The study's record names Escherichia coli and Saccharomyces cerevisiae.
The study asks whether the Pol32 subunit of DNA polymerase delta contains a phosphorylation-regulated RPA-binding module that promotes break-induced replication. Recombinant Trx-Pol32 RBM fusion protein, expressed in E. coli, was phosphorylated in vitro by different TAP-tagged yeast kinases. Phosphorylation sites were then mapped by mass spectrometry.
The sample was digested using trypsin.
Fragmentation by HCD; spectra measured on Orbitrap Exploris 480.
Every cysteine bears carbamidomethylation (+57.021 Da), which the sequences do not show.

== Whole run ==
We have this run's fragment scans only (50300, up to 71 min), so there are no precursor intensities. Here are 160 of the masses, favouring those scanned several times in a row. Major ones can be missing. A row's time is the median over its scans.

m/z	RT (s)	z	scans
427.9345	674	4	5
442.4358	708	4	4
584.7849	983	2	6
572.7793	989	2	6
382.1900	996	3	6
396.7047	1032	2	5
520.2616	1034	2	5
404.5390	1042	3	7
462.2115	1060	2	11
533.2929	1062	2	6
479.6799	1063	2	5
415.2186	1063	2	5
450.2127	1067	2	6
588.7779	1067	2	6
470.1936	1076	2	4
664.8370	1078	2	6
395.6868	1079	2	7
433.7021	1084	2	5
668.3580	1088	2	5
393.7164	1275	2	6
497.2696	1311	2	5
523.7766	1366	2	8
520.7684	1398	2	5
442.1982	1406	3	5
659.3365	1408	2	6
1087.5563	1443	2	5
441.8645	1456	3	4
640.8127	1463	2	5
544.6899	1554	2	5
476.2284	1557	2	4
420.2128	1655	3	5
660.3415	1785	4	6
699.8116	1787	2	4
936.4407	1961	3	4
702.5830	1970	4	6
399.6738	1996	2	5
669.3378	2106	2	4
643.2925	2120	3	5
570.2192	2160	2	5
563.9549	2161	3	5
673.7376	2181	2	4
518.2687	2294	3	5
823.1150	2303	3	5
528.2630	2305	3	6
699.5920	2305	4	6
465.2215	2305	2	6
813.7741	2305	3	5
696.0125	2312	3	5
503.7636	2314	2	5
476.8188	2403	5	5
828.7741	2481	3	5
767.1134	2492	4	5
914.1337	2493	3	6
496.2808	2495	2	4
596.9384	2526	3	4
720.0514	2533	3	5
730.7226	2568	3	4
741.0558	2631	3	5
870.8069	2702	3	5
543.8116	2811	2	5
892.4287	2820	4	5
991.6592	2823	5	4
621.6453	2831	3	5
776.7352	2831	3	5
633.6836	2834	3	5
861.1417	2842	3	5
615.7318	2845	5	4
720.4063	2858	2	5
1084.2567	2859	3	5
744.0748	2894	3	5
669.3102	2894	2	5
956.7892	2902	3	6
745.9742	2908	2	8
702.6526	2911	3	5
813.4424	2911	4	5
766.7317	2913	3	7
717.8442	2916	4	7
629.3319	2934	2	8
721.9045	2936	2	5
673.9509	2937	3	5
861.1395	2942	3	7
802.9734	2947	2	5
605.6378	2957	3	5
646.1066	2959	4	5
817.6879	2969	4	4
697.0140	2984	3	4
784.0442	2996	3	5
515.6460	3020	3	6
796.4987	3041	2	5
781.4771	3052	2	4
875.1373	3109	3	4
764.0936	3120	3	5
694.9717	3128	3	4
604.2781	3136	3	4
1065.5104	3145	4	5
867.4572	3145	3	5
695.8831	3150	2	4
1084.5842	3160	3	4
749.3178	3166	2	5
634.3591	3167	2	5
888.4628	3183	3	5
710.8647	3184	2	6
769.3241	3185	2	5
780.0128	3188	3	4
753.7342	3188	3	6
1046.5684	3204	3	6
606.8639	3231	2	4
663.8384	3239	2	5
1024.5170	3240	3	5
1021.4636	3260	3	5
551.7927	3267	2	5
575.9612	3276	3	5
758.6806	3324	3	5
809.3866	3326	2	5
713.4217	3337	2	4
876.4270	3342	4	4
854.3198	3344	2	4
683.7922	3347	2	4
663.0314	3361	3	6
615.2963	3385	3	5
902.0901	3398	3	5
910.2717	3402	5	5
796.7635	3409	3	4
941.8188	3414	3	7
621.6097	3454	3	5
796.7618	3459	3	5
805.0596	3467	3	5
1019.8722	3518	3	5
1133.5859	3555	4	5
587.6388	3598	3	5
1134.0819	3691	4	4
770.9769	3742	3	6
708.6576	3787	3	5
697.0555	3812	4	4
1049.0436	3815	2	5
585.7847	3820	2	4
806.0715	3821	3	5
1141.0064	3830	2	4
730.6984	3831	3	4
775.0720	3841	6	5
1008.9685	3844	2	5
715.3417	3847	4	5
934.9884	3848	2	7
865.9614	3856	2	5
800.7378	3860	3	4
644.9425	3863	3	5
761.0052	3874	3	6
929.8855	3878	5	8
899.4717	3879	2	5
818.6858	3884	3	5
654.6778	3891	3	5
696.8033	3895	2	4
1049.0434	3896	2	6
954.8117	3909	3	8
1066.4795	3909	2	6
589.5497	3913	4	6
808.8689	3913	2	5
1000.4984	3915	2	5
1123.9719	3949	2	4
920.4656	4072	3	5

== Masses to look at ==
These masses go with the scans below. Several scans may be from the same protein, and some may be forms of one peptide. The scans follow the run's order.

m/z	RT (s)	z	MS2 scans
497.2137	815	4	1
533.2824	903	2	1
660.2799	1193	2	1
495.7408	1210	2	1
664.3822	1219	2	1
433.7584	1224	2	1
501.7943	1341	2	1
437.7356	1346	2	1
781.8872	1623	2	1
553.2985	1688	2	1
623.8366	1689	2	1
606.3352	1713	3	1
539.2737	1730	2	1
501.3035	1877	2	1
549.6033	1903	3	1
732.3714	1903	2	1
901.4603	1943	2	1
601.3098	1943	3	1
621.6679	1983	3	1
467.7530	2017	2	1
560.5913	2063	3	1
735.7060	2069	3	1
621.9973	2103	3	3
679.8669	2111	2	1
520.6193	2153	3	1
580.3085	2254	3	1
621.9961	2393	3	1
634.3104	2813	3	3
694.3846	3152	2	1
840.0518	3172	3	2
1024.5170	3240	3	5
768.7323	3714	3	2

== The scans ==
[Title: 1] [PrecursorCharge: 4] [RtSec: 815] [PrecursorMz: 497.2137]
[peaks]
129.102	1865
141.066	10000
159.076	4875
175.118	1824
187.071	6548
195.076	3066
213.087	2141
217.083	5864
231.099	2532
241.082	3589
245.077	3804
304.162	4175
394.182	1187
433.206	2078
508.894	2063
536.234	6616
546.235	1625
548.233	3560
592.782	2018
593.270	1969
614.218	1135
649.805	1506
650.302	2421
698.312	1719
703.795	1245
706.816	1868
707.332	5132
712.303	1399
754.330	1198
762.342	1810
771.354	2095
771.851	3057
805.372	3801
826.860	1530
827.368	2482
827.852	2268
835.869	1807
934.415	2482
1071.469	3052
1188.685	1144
Potential peptides:
1. ADEEENNLHEEKDEER: 0.99
From: Formate dehydrogenase-O iron-sulfur subunit (fdoH, P0AAJ5)
Explained peaks:
175.118,y_1
304.162,y_2
433.206,y_3
548.233,y_4
805.372,y_6
934.415,y_7
1071.469,y_8
536.234,y_8^2+
592.782,y_9^2+
649.805,y_10^2+
771.354,y_12^2+
835.869,y_13^2+
187.071,b_2
394.182,y_6-H2O^2+
698.312,y_11-NH3^2+
762.342,y_12-H2O^2+
826.860,y_13-H2O^2+
159.076,a_2
217.083,int. DE-CO
245.077,int. DE
771.851,y_12^2+ iso1
827.368,y_13-H2O^2+ iso1

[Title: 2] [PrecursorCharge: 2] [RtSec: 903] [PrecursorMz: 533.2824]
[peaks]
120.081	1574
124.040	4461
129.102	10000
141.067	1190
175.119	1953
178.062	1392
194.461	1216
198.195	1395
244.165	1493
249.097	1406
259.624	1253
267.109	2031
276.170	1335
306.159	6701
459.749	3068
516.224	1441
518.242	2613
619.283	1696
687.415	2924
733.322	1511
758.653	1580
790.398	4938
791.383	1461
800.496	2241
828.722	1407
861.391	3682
Potential peptides: no reliable match

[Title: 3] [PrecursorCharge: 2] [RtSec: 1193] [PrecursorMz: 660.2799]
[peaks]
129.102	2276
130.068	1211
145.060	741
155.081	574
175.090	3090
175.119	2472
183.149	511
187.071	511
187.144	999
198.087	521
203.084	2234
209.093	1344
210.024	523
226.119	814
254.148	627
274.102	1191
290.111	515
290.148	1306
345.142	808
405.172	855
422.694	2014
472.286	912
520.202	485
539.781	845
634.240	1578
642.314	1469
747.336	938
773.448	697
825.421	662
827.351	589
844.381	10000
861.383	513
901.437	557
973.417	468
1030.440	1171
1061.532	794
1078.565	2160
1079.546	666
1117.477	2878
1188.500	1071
Potential peptides:
1. MASGEPLNDDDR: 0.99
From: Thermoresistant gluconokinase (gntK, P46859)
Explained peaks:
175.119,y_1
290.148,y_2
405.172,y_3
520.202,y_4
634.240,y_5
747.336,y_6
844.381,y_7
422.694,y_7^2+
973.417,y_8
1030.440,y_9
1117.477,y_10
1188.500,y_11
203.084,b_2
827.351,y_7-NH3
175.090,a_2
145.060,int. SG
187.071,int. GE
274.102,int. SGE
345.142,int. ASGE

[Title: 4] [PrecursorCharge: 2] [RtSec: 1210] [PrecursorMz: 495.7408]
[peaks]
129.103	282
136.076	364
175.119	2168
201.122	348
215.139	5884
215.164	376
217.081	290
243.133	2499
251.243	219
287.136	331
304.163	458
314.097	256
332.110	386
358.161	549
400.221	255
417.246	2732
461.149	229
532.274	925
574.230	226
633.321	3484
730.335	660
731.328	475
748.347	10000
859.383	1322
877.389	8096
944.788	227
Potential peptides:
1. IEDTDLER: 0.99
From: Glutamate--tRNA ligase (gltX, P04805)
Explained peaks:
175.119,y_1
304.163,y_2
417.246,y_3
532.274,y_4
633.321,y_5
748.347,y_6
877.389,y_7
243.133,b_2
358.161,b_3
574.230,b_5
287.136,y_2-NH3
400.221,y_3-NH3
730.335,y_6-H2O
731.328,y_6-NH3
859.383,y_7-H2O
215.139,a_2
217.081,int. DT
314.097,int. DTD-H2O
332.110,int. DTD
461.149,int. EDTD

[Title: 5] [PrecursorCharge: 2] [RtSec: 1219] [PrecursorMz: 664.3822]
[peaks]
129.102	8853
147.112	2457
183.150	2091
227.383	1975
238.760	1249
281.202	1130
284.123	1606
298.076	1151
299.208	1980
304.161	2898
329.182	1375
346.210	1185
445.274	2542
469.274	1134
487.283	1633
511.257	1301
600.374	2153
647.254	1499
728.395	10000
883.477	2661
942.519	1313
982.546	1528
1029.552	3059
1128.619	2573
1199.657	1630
Potential peptides:
1. KAVSTLPADVQAK: 0.99
From: Cell division protein DamX (damX, Q8X826)
Explained peaks:
147.112,y_1
346.210,y_3
445.274,y_4
728.395,y_7
942.519,y_9
1029.552,y_10
1128.619,y_11
1199.657,y_12
299.208,b_3
487.283,b_5
600.374,b_6
883.477,b_9
982.546,b_10
129.102,y_1-H2O
329.182,y_3-NH3
281.202,b_3-H2O
469.274,b_5-H2O
284.123,int. PAD

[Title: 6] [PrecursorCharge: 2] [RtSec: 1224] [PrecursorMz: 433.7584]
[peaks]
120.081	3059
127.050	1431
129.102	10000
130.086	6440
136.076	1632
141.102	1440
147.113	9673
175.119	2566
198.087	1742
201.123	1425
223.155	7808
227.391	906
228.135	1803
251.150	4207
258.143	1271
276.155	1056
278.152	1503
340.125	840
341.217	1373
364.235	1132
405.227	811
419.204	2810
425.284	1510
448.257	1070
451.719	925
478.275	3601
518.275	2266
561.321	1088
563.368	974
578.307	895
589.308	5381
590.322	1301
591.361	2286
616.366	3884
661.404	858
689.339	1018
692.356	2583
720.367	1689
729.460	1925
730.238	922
Potential peptides:
1. HIINLEK: 0.99
From: Small ribosomal subunit protein uS2 (rpsB, P0A7V2)
Explained peaks:
147.113,y_1
276.155,y_2
616.366,y_5
251.150,b_2
364.235,b_3
478.275,b_4
591.361,b_5
129.102,y_1-H2O
130.086,y_1-NH3
258.143,y_2-H2O
223.155,a_2
563.368,a_5
228.135,int. IN
341.217,int. IIN

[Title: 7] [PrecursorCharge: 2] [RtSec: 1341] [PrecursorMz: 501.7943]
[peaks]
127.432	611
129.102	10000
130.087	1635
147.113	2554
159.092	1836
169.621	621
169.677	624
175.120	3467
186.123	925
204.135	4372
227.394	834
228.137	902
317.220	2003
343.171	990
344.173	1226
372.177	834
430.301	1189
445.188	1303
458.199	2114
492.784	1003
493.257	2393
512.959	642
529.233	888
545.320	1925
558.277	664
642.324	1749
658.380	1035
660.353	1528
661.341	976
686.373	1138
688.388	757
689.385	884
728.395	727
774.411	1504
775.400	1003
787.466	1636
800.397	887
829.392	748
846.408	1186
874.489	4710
Potential peptides:
1. KSVEEILGK: 0.99
From: Small ribosomal subunit protein uS5 (rpsE, P0A7W3)
Explained peaks:
147.113,y_1
204.135,y_2
317.220,y_3
430.301,y_4
688.388,y_6
874.489,y_8
686.373,b_6
129.102,y_1-H2O
130.087,y_1-NH3
186.123,y_2-H2O
658.380,a_6
372.177,int. EEI

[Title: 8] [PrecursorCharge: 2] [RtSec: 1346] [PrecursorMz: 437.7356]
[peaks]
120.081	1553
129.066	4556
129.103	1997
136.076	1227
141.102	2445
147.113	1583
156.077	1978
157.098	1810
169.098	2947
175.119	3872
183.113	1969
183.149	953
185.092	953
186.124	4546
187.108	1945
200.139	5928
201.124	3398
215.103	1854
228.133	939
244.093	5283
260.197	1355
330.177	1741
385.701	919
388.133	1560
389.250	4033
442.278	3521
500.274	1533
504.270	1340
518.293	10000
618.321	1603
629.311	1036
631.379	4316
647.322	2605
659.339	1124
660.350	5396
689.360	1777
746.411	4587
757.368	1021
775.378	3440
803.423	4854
Potential peptides:
1. AGDLETLR: 0.99
From: Outer membrane protein assembly factor BamA (bamA, P0A942)
Explained peaks:
175.119,y_1
389.250,y_3
518.293,y_4
631.379,y_5
746.411,y_6
803.423,y_7
129.066,b_2
244.093,b_3

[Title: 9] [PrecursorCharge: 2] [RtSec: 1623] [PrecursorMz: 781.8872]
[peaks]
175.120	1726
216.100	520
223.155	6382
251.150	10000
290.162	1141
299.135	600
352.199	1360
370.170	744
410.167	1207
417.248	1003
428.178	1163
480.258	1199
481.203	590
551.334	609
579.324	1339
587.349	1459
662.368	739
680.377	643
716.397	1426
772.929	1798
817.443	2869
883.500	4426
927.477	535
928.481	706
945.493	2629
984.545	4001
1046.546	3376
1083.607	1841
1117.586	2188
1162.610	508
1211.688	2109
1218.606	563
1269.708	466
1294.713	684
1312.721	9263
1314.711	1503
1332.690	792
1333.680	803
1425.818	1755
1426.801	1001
Potential peptides:
1. ETGGTATQTEGILER: 0.99
From: Cation efflux system protein CusB (cusB, Q8XEH9)
Explained peaks:
175.120,y_1
417.248,y_3
587.349,y_5
716.397,y_6
817.443,y_7
945.493,y_8
1046.546,y_9
1117.586,y_10
1332.690,y_13
927.477,y_8-H2O
928.481,y_8-NH3
428.178,b_5-H2O
216.100,int. TGG

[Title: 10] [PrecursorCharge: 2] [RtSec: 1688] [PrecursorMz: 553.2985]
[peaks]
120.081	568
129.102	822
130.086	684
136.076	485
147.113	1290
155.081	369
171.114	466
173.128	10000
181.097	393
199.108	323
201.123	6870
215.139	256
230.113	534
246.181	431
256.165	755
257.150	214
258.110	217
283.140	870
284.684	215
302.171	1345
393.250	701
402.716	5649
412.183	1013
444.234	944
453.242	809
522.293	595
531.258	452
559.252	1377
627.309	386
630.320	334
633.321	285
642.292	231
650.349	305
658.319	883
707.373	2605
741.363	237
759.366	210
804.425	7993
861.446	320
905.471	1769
Potential peptides:
1. SLTPGQEFVK: 0.99
From: Signal recognition particle protein (ffh, P0AGD9)
Explained peaks:
147.113,y_1
246.181,y_2
393.250,y_3
522.293,y_4
650.349,y_5
707.373,y_6
804.425,y_7
402.716,y_7^2+
905.471,y_8
453.242,y_8^2+
201.123,b_2
302.171,b_3
129.102,y_1-H2O
130.086,y_1-NH3
633.321,y_5-NH3
444.234,y_8-H2O^2+
173.128,a_2
155.081,int. PG
171.114,int. TP-CO
181.097,int. TP-H2O
199.108,int. TP
215.139,int. LT
230.113,int. QE-CO
258.110,int. QE
283.140,int. PGQ
412.183,int. PGQE
559.252,int. PGQEF
658.319,int. PGQEFV
120.081,imm(F)

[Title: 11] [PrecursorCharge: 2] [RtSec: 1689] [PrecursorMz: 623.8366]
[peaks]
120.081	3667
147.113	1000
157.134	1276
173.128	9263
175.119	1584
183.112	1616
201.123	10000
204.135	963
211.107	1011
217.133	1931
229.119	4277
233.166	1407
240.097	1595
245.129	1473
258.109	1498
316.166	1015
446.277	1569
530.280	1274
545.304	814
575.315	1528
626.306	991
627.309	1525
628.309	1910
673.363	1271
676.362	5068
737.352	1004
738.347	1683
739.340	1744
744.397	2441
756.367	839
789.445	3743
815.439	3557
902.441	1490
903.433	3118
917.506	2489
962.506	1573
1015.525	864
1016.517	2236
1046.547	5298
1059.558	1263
Potential peptides:
1. TVEQLTETGIR: 0.99
From: Serine recombinase PinQ (pinQ, P77170) (or a close relative)
Explained peaks:
175.119,y_1
575.315,y_5
676.362,y_6
789.445,y_7
917.506,y_8
1046.547,y_9
201.123,b_2
902.441,b_8
183.112,b_2-H2O
173.128,a_2
211.107,int. VE-H2O
229.119,int. VE
240.097,int. EQ-H2O
258.109,int. EQ
Probable co-eluting peptide: STPFAAQVAAER [z=2] - y_5 545.304, y_6 673.363, y_7 744.397, y_8 815.439, y_9 962.506, y_10 1059.558

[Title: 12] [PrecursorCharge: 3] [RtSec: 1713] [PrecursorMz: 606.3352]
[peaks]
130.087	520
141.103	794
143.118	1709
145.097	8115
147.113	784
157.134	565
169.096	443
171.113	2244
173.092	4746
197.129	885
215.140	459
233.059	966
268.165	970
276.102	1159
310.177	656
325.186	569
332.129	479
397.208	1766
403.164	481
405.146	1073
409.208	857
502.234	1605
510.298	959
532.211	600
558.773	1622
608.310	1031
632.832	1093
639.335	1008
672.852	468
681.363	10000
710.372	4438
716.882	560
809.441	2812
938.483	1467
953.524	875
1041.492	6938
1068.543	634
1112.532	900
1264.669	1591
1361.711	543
Potential peptides:
1. VAITAPPVDGQANSHLVK: 0.90
From: UPF0235 protein YggU (yggU, Q8XCU6)
Explained peaks:
147.113,y_1
953.524,y_9
1068.543,y_10
1264.669,y_12
632.832,y_12^2+
1361.711,y_13
681.363,y_13^2+
716.882,y_14^2+
171.113,b_2
130.087,y_1-NH3
672.852,y_13-NH3^2+
143.118,a_2
409.208,int. PPVD

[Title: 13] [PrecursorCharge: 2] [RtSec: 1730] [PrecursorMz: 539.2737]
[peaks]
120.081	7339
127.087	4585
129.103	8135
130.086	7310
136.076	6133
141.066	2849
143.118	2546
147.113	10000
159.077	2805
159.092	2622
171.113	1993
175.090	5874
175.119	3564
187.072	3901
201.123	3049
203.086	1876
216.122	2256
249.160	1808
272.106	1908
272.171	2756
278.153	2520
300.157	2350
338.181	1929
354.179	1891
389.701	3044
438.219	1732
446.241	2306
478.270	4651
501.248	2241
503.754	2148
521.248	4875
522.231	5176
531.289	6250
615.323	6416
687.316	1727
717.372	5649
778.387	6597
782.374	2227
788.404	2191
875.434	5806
Potential peptides:
1. ADLYHSLMK: 0.99
From: Enolase 1 (ENO1, P00924, Saccharomyces cerevisiae)
Explained peaks:
147.113,y_1
278.153,y_2
478.270,y_4
615.323,y_5
778.387,y_6
389.701,y_6^2+
446.241,y_7^2+
503.754,y_8^2+
187.072,b_2
300.157,b_3
687.316,b_6
129.103,y_1-H2O
130.086,y_1-NH3
782.374,b_7-H2O
159.077,a_2
201.123,int. SL
338.181,int. HSL
501.248,int. LYHS
136.076,imm(Y)

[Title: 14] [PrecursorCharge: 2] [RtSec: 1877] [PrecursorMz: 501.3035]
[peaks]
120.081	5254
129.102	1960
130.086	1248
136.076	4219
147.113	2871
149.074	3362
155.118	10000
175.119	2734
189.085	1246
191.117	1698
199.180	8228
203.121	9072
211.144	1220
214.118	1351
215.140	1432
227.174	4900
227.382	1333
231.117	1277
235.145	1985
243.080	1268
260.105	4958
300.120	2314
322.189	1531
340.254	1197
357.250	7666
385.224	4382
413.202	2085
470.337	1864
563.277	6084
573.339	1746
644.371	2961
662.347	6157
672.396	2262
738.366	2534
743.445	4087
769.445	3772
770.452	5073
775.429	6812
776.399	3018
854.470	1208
Potential peptides:
1. LLLVTTEGR: 0.98
From: Sensor protein CpxA (cpxA, P0AE84)
Explained peaks:
175.119,y_1
563.277,y_5
662.347,y_6
775.429,y_7
227.174,b_2
340.254,b_3
770.452,b_7
199.180,a_2

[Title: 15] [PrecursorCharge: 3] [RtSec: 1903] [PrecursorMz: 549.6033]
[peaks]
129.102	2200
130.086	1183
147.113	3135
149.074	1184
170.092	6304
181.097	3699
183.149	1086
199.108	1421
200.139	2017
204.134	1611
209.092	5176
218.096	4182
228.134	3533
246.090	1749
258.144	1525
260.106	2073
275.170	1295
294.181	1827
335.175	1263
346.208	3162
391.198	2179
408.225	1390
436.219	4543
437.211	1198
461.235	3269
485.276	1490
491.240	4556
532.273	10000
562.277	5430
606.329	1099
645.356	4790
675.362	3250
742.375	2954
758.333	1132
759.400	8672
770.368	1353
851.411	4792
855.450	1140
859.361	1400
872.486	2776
Potential peptides:
1. MQPASEGTGIIAGGAMR: 0.90
From: Small ribosomal subunit protein uS5 (rpsE, P0A7W3)
Explained peaks:
491.240,y_5
562.277,y_6
675.362,y_7
260.106,b_2
859.361,b_9

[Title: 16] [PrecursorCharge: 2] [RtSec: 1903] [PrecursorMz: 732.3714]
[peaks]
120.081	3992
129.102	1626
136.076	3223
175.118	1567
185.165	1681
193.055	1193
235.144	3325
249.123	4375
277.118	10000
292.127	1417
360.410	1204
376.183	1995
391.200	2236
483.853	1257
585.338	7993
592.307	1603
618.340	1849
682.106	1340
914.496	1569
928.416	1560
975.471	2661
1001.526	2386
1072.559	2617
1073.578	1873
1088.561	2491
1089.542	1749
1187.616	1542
Potential peptides:
1. FEVINNETEQLK: 0.90
From: Structural maintenance of chromosomes protein 1 (SMC1, P32908, Saccharomyces cerevisiae)
Explained peaks:
618.340,y_5
975.471,y_8
1088.561,y_9
1187.616,y_10
277.118,b_2
376.183,b_3
129.102,y_1-H2O
249.123,a_2
120.081,imm(F)

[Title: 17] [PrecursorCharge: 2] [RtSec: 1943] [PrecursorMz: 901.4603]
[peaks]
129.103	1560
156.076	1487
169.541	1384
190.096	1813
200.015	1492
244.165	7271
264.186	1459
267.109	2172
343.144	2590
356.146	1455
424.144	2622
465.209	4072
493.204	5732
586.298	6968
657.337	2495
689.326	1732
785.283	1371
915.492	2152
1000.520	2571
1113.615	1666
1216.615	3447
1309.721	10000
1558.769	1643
Potential peptides:
1. PEEHPVLLTEAPMNPK: 0.99
From: Actin (ACT1, P60010, Saccharomyces cerevisiae)
Explained peaks:
244.165,y_2
586.298,y_5
657.337,y_6
1000.520,y_9
1113.615,y_10
1309.721,y_12
356.146,b_3
493.204,b_4
689.326,b_6
915.492,b_8
1216.615,b_11
1558.769,b_14
129.103,y_1-H2O
465.209,a_4
267.109,int. EH
343.144,int. PMN

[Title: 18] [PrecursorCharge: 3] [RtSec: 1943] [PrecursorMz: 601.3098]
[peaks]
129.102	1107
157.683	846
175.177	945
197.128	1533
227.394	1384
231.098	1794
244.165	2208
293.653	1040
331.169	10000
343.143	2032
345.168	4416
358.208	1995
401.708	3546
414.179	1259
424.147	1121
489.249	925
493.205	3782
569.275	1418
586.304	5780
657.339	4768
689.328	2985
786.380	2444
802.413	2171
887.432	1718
The same neutral mass as scan 17, in a different charge state and at about the same time. Shared peaks include that scan's b_4, b_6, y_2, y_5 and y_6.
Potential peptides:
1. PEEHPVLLTEAPMNPK: 0.99
From: Actin (ACT1, P60010, Saccharomyces cerevisiae)
Explained peaks:
244.165,y_2
358.208,y_3
489.249,y_4
586.304,y_5
293.653,y_5^2+
657.339,y_6
786.380,y_7
887.432,y_8
493.205,b_4
689.328,b_6
345.168,b_6^2+
802.413,b_7
401.708,b_7^2+
129.102,y_1-H2O
569.275,y_5-NH3
197.128,int. PV
231.098,int. TE
343.143,int. PMN
414.179,int. APMN

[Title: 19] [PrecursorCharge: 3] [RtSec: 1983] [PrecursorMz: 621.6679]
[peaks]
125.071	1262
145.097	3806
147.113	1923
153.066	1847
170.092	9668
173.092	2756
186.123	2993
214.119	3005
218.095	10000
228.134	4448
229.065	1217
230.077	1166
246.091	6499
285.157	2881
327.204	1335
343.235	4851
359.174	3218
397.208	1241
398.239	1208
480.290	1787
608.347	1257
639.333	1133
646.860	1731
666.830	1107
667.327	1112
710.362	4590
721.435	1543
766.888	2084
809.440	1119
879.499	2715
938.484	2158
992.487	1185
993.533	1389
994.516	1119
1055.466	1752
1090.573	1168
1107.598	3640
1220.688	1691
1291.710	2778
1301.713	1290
Potential peptides:
1. NMINVALNNGTLQHPVK: 0.99
From: Small ribosomal subunit protein uS5 (rpsE, P0A7W3)
Explained peaks:
147.113,y_1
343.235,y_3
480.290,y_4
608.347,y_5
721.435,y_6
879.499,y_8
993.533,y_9
1107.598,y_10
1220.688,y_11
1291.710,y_12
246.091,b_2
359.174,b_3
1090.573,y_10-NH3
229.065,b_2-NH3
218.095,a_2
186.123,int. NV-CO
214.119,int. NV
228.134,int. IN
285.157,int. NVA
327.204,int. INV
398.239,int. INVA

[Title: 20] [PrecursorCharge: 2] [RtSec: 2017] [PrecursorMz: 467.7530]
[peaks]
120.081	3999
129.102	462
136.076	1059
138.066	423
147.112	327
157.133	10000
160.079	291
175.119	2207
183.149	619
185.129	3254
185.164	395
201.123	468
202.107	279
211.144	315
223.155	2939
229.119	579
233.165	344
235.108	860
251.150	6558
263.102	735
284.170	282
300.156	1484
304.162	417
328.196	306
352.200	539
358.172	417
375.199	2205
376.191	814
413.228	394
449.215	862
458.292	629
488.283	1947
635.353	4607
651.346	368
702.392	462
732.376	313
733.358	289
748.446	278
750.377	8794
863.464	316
Potential peptides:
1. ALDFIAER: 0.99
From: Glutamate--tRNA ligase (gltX, P04805)
Explained peaks:
175.119,y_1
304.162,y_2
375.199,y_3
488.283,y_4
635.353,y_5
750.377,y_6
863.464,y_7
185.129,b_2
300.156,b_3
358.172,y_3-NH3
733.358,y_6-NH3
157.133,a_2
201.123,int. LD-CO
229.119,int. LD
235.108,int. DF-CO
263.102,int. DF
120.081,imm(F)

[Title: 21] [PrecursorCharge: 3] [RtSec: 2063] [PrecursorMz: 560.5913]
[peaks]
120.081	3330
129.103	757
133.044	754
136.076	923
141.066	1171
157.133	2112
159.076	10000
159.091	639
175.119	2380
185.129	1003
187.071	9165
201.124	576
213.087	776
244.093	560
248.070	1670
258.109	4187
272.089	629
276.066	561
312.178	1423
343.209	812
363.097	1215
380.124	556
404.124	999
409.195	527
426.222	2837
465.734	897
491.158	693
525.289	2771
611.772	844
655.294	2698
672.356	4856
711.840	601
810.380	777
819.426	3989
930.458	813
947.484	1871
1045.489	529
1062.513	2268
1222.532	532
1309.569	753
Potential peptides:
1. DAALSCDQFFVNHR: 0.99
From: Small ribosomal subunit protein uS2 (rpsB, P0A7V2)
Explained peaks:
175.119,y_1
312.178,y_2
426.222,y_3
525.289,y_4
672.356,y_5
819.426,y_6
947.484,y_7
1062.513,y_8
1222.532,y_9
611.772,y_9^2+
1309.569,y_10
655.294,y_10^2+
187.071,b_2
258.109,b_3
409.195,y_3-NH3
930.458,y_7-NH3
465.734,y_7-NH3^2+
1045.489,y_8-NH3
159.076,a_2
157.133,int. AL-CO
185.129,int. AL
201.124,int. LS
244.093,int. DQ
248.070,int. SC
276.066,int. CD
363.097,int. SCD
404.124,int. CDQ
491.158,int. SCDQ
120.081,imm(F)
133.044,imm(C(cam))

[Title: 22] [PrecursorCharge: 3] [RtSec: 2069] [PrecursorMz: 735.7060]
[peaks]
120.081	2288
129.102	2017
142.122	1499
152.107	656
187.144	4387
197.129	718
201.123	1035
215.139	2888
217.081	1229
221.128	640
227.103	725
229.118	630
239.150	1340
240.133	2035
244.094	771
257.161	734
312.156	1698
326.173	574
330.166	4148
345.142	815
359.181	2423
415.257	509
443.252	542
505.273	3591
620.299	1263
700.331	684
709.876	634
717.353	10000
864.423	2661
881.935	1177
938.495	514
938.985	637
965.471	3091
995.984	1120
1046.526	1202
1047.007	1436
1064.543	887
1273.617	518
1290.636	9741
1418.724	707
Potential peptides: no confident match

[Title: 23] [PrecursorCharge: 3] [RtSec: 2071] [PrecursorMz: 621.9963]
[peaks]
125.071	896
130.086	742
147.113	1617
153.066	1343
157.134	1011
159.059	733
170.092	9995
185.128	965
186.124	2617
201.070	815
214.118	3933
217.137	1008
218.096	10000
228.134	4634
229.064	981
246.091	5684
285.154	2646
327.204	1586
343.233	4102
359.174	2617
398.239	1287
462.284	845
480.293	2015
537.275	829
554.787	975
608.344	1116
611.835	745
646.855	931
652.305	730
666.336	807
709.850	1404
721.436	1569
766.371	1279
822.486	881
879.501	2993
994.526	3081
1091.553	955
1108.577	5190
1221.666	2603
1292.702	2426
Compared with scan 19, this peptide measures about 0.99 Da heavier. Recurring here: scan 19's b_2, b_3, y_1, y_3, y_4, y_5, y_6 and y_8. Moved by the same mass: scan 19's y_9 to 994.526, y_10 to 1108.577, y_11 to 1221.666, y_12 to 1292.702.
Potential peptides:
1. NMINVALNN(+0.98)GTLQHPVK: 0.98
From: Small ribosomal subunit protein uS5 (rpsE, P0A7W3)
Explained peaks:
147.113,y_1
343.233,y_3
480.293,y_4
608.344,y_5
721.436,y_6
822.486,y_7
879.501,y_8
994.526,y_9
1108.577,y_10
554.787,y_10^2+
1221.666,y_11
1292.702,y_12
646.855,y_12^2+
246.091,b_2
359.174,b_3
130.086,y_1-NH3
462.284,y_4-H2O
1091.553,y_10-NH3
229.064,b_2-NH3
218.096,a_2
157.134,int. AL-CO
185.128,int. AL
186.124,int. NV-CO
214.118,int. NV
228.134,int. IN
285.154,int. NVA
327.204,int. INV
398.239,int. INVA

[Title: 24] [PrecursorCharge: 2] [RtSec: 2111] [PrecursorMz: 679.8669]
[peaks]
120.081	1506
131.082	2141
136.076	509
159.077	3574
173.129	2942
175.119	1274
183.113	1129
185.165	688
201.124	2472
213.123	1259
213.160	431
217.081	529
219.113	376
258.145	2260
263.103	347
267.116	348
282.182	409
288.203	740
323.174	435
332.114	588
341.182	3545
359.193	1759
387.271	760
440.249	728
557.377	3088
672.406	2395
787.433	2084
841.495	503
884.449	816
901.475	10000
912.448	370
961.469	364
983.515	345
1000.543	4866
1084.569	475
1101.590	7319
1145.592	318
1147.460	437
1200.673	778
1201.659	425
Potential peptides:
1. SAVTVNDDGLVLR: 0.99
From: UPF0235 protein YggU (yggU, Q8XCU6)
Explained peaks:
175.119,y_1
288.203,y_2
387.271,y_3
557.377,y_5
672.406,y_6
787.433,y_7
901.475,y_8
1000.543,y_9
1101.590,y_10
159.077,b_2
258.145,b_3
359.193,b_4
884.449,y_8-NH3
983.515,y_9-NH3
1084.569,y_10-NH3
341.182,b_4-H2O
440.249,b_5-H2O
131.082,a_2
173.129,int. VT-CO
183.113,int. VT-H2O
185.165,int. LV-CO
201.124,int. VT
213.160,int. LV

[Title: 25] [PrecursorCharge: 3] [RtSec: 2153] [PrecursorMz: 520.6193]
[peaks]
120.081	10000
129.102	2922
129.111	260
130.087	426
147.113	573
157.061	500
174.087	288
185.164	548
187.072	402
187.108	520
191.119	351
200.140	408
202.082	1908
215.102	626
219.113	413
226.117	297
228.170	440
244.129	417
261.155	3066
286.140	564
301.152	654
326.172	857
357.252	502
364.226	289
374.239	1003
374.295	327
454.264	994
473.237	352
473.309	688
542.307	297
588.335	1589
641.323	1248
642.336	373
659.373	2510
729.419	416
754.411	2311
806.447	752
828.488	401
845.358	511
Potential peptides:
1. SNVKPDLFADVINK: 0.99
From: Cytochrome bo(3) ubiquinol oxidase subunit 2 (cyoA, P0ABJ1)
Explained peaks:
147.113,y_1
261.155,y_2
374.239,y_3
473.309,y_4
588.335,y_5
659.373,y_6
806.447,y_7
202.082,b_2
301.152,b_3
641.323,b_6
754.411,b_7
129.102,y_1-H2O
130.087,y_1-NH3
244.129,y_2-NH3
174.087,a_2
187.072,int. AD
187.108,int. DV-CO
191.119,int. FA-CO
215.102,int. DV
219.113,int. FA
228.170,int. VK
286.140,int. ADV
326.172,int. PDL
454.264,int. KPDL
473.237,int. PDLF
120.081,imm(F)

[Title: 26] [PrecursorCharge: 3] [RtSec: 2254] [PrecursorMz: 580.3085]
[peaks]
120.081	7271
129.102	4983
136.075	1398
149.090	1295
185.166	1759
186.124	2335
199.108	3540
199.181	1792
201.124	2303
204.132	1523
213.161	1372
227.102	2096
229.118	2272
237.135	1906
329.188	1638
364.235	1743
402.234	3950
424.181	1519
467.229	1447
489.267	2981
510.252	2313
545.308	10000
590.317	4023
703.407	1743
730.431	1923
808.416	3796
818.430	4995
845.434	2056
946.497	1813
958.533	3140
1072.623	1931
Potential peptides:
1. VHCLALGGIDLTSPTGK: 0.99
From: Serine recombinase PinQ (pinQ, P77170) (or a close relative)
Explained peaks:
204.132,y_2
402.234,y_4
489.267,y_5
590.317,y_6
703.407,y_7
818.430,y_8
237.135,b_2
510.252,b_4
808.416,b_8
129.102,y_1-H2O
186.124,y_2-H2O

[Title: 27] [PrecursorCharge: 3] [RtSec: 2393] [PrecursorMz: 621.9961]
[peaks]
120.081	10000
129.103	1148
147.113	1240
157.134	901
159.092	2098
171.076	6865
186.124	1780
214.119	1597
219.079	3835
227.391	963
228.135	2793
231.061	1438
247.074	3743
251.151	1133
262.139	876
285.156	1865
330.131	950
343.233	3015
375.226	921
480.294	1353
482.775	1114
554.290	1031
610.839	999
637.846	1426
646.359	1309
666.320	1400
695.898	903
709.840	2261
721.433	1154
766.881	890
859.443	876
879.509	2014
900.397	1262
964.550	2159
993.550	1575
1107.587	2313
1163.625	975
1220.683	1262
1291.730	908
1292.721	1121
The same precursor as scan 23, but 5 min later. A modification may sit on another residue here, which would move the fragments between the two sites. Recurring here: that scan's y_1, y_3, y_4, y_6 and y_8.
Potential peptides:
1. N(+0.98)MINVALNNGTLQHPVK: 0.95
From: Small ribosomal subunit protein uS5 (rpsE, P0A7W3)
Explained peaks:
147.113,y_1
343.233,y_3
480.294,y_4
721.433,y_6
879.509,y_8
993.550,y_9
1107.587,y_10
554.290,y_10^2+
1220.683,y_11
610.839,y_11^2+
1291.730,y_12
646.359,y_12^2+
695.898,y_13^2+
247.074,b_2
859.443,b_16^2+
129.103,y_1-H2O
637.846,y_12-NH3^2+
219.079,a_2
285.156,int. NVA

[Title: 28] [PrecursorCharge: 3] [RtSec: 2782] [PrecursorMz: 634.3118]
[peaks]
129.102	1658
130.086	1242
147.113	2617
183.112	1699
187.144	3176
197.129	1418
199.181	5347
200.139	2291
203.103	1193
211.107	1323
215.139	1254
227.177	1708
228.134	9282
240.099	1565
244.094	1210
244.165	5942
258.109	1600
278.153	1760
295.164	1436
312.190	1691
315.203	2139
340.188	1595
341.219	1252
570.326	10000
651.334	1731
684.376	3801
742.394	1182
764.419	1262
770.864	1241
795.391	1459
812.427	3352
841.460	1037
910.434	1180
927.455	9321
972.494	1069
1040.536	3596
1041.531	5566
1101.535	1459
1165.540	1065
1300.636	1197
Potential peptides:
1. ITEQEAQEMVDHLVMK: 0.99
From: Formate acetyltransferase 1 (pflB, P09373)
Explained peaks:
147.113,y_1
278.153,y_2
742.394,y_6
841.460,y_7
972.494,y_8
1101.535,y_9
1300.636,y_11
215.139,b_2
129.102,y_1-H2O
130.086,y_1-NH3
770.864,y_13-NH3^2+
197.129,b_2-H2O
187.144,a_2

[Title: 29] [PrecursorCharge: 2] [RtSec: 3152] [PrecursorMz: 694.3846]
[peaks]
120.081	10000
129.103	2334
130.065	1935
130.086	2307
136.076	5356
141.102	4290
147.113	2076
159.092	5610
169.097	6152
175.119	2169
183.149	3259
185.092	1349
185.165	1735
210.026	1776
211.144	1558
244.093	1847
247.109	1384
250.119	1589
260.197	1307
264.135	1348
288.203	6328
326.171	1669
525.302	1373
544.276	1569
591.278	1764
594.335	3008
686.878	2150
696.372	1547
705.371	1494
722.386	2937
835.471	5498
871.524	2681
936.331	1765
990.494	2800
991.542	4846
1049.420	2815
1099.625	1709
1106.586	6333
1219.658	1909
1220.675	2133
Potential peptides:
1. APIDGVITAFDLR: 0.99
From: Cation efflux system protein CusB (cusB, Q8XEH9)
Explained peaks:
175.119,y_1
288.203,y_2
722.386,y_6
835.471,y_7
991.542,y_9
1106.586,y_10
1219.658,y_11
169.097,b_2
141.102,a_2
183.149,int. PI-CO
211.144,int. PI
326.171,int. PID
120.081,imm(F)

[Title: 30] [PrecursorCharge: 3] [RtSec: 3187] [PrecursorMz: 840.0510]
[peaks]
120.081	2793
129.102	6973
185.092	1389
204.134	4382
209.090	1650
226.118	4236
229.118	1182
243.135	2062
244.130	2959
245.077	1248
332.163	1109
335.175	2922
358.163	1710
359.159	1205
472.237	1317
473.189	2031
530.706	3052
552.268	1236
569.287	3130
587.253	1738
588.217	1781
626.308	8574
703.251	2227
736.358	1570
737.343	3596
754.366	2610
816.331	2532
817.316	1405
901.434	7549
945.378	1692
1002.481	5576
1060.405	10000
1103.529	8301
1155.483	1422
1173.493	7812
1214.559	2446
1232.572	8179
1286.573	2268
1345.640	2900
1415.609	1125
Potential peptides: none found

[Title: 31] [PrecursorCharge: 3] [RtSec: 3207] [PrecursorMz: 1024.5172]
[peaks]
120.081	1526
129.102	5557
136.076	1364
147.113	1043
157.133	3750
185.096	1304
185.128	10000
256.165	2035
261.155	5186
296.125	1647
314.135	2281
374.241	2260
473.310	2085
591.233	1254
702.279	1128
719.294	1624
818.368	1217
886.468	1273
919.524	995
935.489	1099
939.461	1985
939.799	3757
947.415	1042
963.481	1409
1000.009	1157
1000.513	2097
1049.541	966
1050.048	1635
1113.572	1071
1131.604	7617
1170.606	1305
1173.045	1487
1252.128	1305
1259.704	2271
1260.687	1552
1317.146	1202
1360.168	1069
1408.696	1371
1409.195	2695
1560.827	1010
Compared with scan 25, the neutral mass is about 1511.69 Da heavier. The peaks in common include scan 25's y_1, y_2, y_3 and y_4.
Potential peptides:
1. LAAPSEYNQVEYFSNVKPDLFADVINK: 0.99
From: Cytochrome bo(3) ubiquinol oxidase subunit 2 (cyoA, P0ABJ1)
Explained peaks:
147.113,y_1
261.155,y_2
374.241,y_3
473.310,y_4
919.524,y_8
1131.604,y_10
1259.704,y_11
935.489,y_16^2+
1000.009,y_17^2+
1049.541,y_18^2+
1113.572,y_19^2+
1170.606,y_20^2+
1252.128,y_21^2+
1360.168,y_23^2+
1408.696,y_24^2+
939.461,y_24^3+
185.128,b_2
256.165,b_3
129.102,y_1-H2O
157.133,a_2
296.125,int. PSE-H2O
314.135,int. PSE
719.294,int. PSEYNQ
120.081,imm(F)
136.076,imm(Y)
939.799,y_24^3+ iso1
1000.513,y_17^2+ iso1
1050.048,y_18^2+ iso1
1409.195,y_24^2+ iso1

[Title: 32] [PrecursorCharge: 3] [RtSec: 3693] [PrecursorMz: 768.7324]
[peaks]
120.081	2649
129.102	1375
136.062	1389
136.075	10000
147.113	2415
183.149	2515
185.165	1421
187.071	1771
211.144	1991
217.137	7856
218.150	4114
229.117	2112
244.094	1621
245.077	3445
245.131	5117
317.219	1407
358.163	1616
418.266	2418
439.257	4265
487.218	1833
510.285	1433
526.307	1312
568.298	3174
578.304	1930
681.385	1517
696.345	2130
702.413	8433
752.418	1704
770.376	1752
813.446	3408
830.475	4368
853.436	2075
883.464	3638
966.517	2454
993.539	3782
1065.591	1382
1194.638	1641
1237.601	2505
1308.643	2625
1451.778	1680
Potential peptides:
1. MIAPILDEIADEYQGNLTVAK: 0.75
Explained peaks:
147.113,y_1
218.150,y_2
317.219,y_3
418.266,y_4
702.413,y_7
830.475,y_8
993.539,y_9
1237.601,y_11
1308.643,y_12
245.131,b_2
526.307,b_5
883.464,b_8
129.102,y_1-H2O
813.446,y_8-NH3
217.137,a_2
183.149,int. PI-CO
187.071,int. AD
211.144,int. PI
229.117,int. LD
245.077,int. DE
358.163,int. LDE
439.257,int. PILD
568.298,int. PILDE
681.385,int. PILDEI
136.075,imm(Y)

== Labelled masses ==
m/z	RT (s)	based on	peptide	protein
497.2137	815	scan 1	ADEEENNLHEEKDEER	fdoH
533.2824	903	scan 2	no label	-
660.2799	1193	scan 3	MASGEPLNDDDR	gntK
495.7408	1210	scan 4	IEDTDLER	gltX
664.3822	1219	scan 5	KAVSTLPADVQAK	damX
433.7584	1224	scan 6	HIINLEK	rpsB
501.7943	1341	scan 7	KSVEEILGK	rpsE
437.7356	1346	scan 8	AGDLETLR	bamA
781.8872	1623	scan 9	ETGGTATQTEGILER	cusB
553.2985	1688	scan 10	SLTPGQEFVK	ffh
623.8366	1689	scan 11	TVEQLTETGIR	pinQ (or a close relative)
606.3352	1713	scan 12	VAITAPPVDGQANSHLVK	yggU
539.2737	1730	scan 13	ADLYHSLMK	ENO1
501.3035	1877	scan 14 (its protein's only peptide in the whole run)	LLLVTTEGR	cpxA (rests on one peptide)
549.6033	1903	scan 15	MQPASEGTGIIAGGAMR	rpsE
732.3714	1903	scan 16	FEVINNETEQLK	SMC1
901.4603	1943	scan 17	PEEHPVLLTEAPMNPK	ACT1
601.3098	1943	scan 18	PEEHPVLLTEAPMNPK	ACT1
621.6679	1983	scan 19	NMINVALNNGTLQHPVK	rpsE
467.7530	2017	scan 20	ALDFIAER	gltX
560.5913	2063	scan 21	DAALSCDQFFVNHR	rpsB
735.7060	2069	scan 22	no label	-
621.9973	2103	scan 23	NMINVALNN(+0.98)GTLQHPVK	rpsE
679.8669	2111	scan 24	SAVTVNDDGLVLR	yggU
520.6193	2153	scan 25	SNVKPDLFADVINK	cyoA
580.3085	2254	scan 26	VHCLALGGIDLTSPTGK	pinQ (or a close relative)
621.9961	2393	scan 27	N(+0.98)MINVALNNGTLQHPVK	rpsE
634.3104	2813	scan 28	ITEQEAQEMVDHLVMK	pflB
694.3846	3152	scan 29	APIDGVITAFDLR	cusB
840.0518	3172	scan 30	no label	-
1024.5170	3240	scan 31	LAAPSEYNQVEYFSNVKPDLFADVINK	cyoA
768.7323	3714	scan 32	MIAPILDEIADEYQGNLTVAK (uncertain)	-

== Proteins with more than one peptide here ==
- Scans 4 and 20: 2 peptides of Glutamate--tRNA ligase (gltX, P04805). These scans cover residues 41-48 and 460-467 of its 471 residues.
- Scans 6 and 21: 2 peptides of Small ribosomal subunit protein uS2 (rpsB, P0A7V2). These scans cover residues 39-45 and 82-95 of its 241 residues.
- Scans 7, 15, 19, 23 and 27: 3 peptides of Small ribosomal subunit protein uS5 (rpsE, P0A7W3). These scans cover residues 70-86, 96-112 and 159-167 of its 167 residues.
- Scans 9 and 29: 2 peptides of Cation efflux system protein CusB (cusB, Q8XEH9). These scans cover residues 170-184 and 212-224 of its 407 residues.
- Scans 11 and 26: 2 peptides of Serine recombinase PinQ (pinQ, P77170). These scans cover residues 84-111 of its 196 residues. Each could also come from a close relative.
- Scans 12 and 24: 2 peptides of UPF0235 protein YggU (yggU, Q8XCU6). These scans cover residues 2-14 and 36-53 of its 96 residues.
- Scans 25 and 31: 2 peptides of Cytochrome bo(3) ubiquinol oxidase subunit 2 (cyoA, P0ABJ1). These scans cover residues 254-280 of its 315 residues.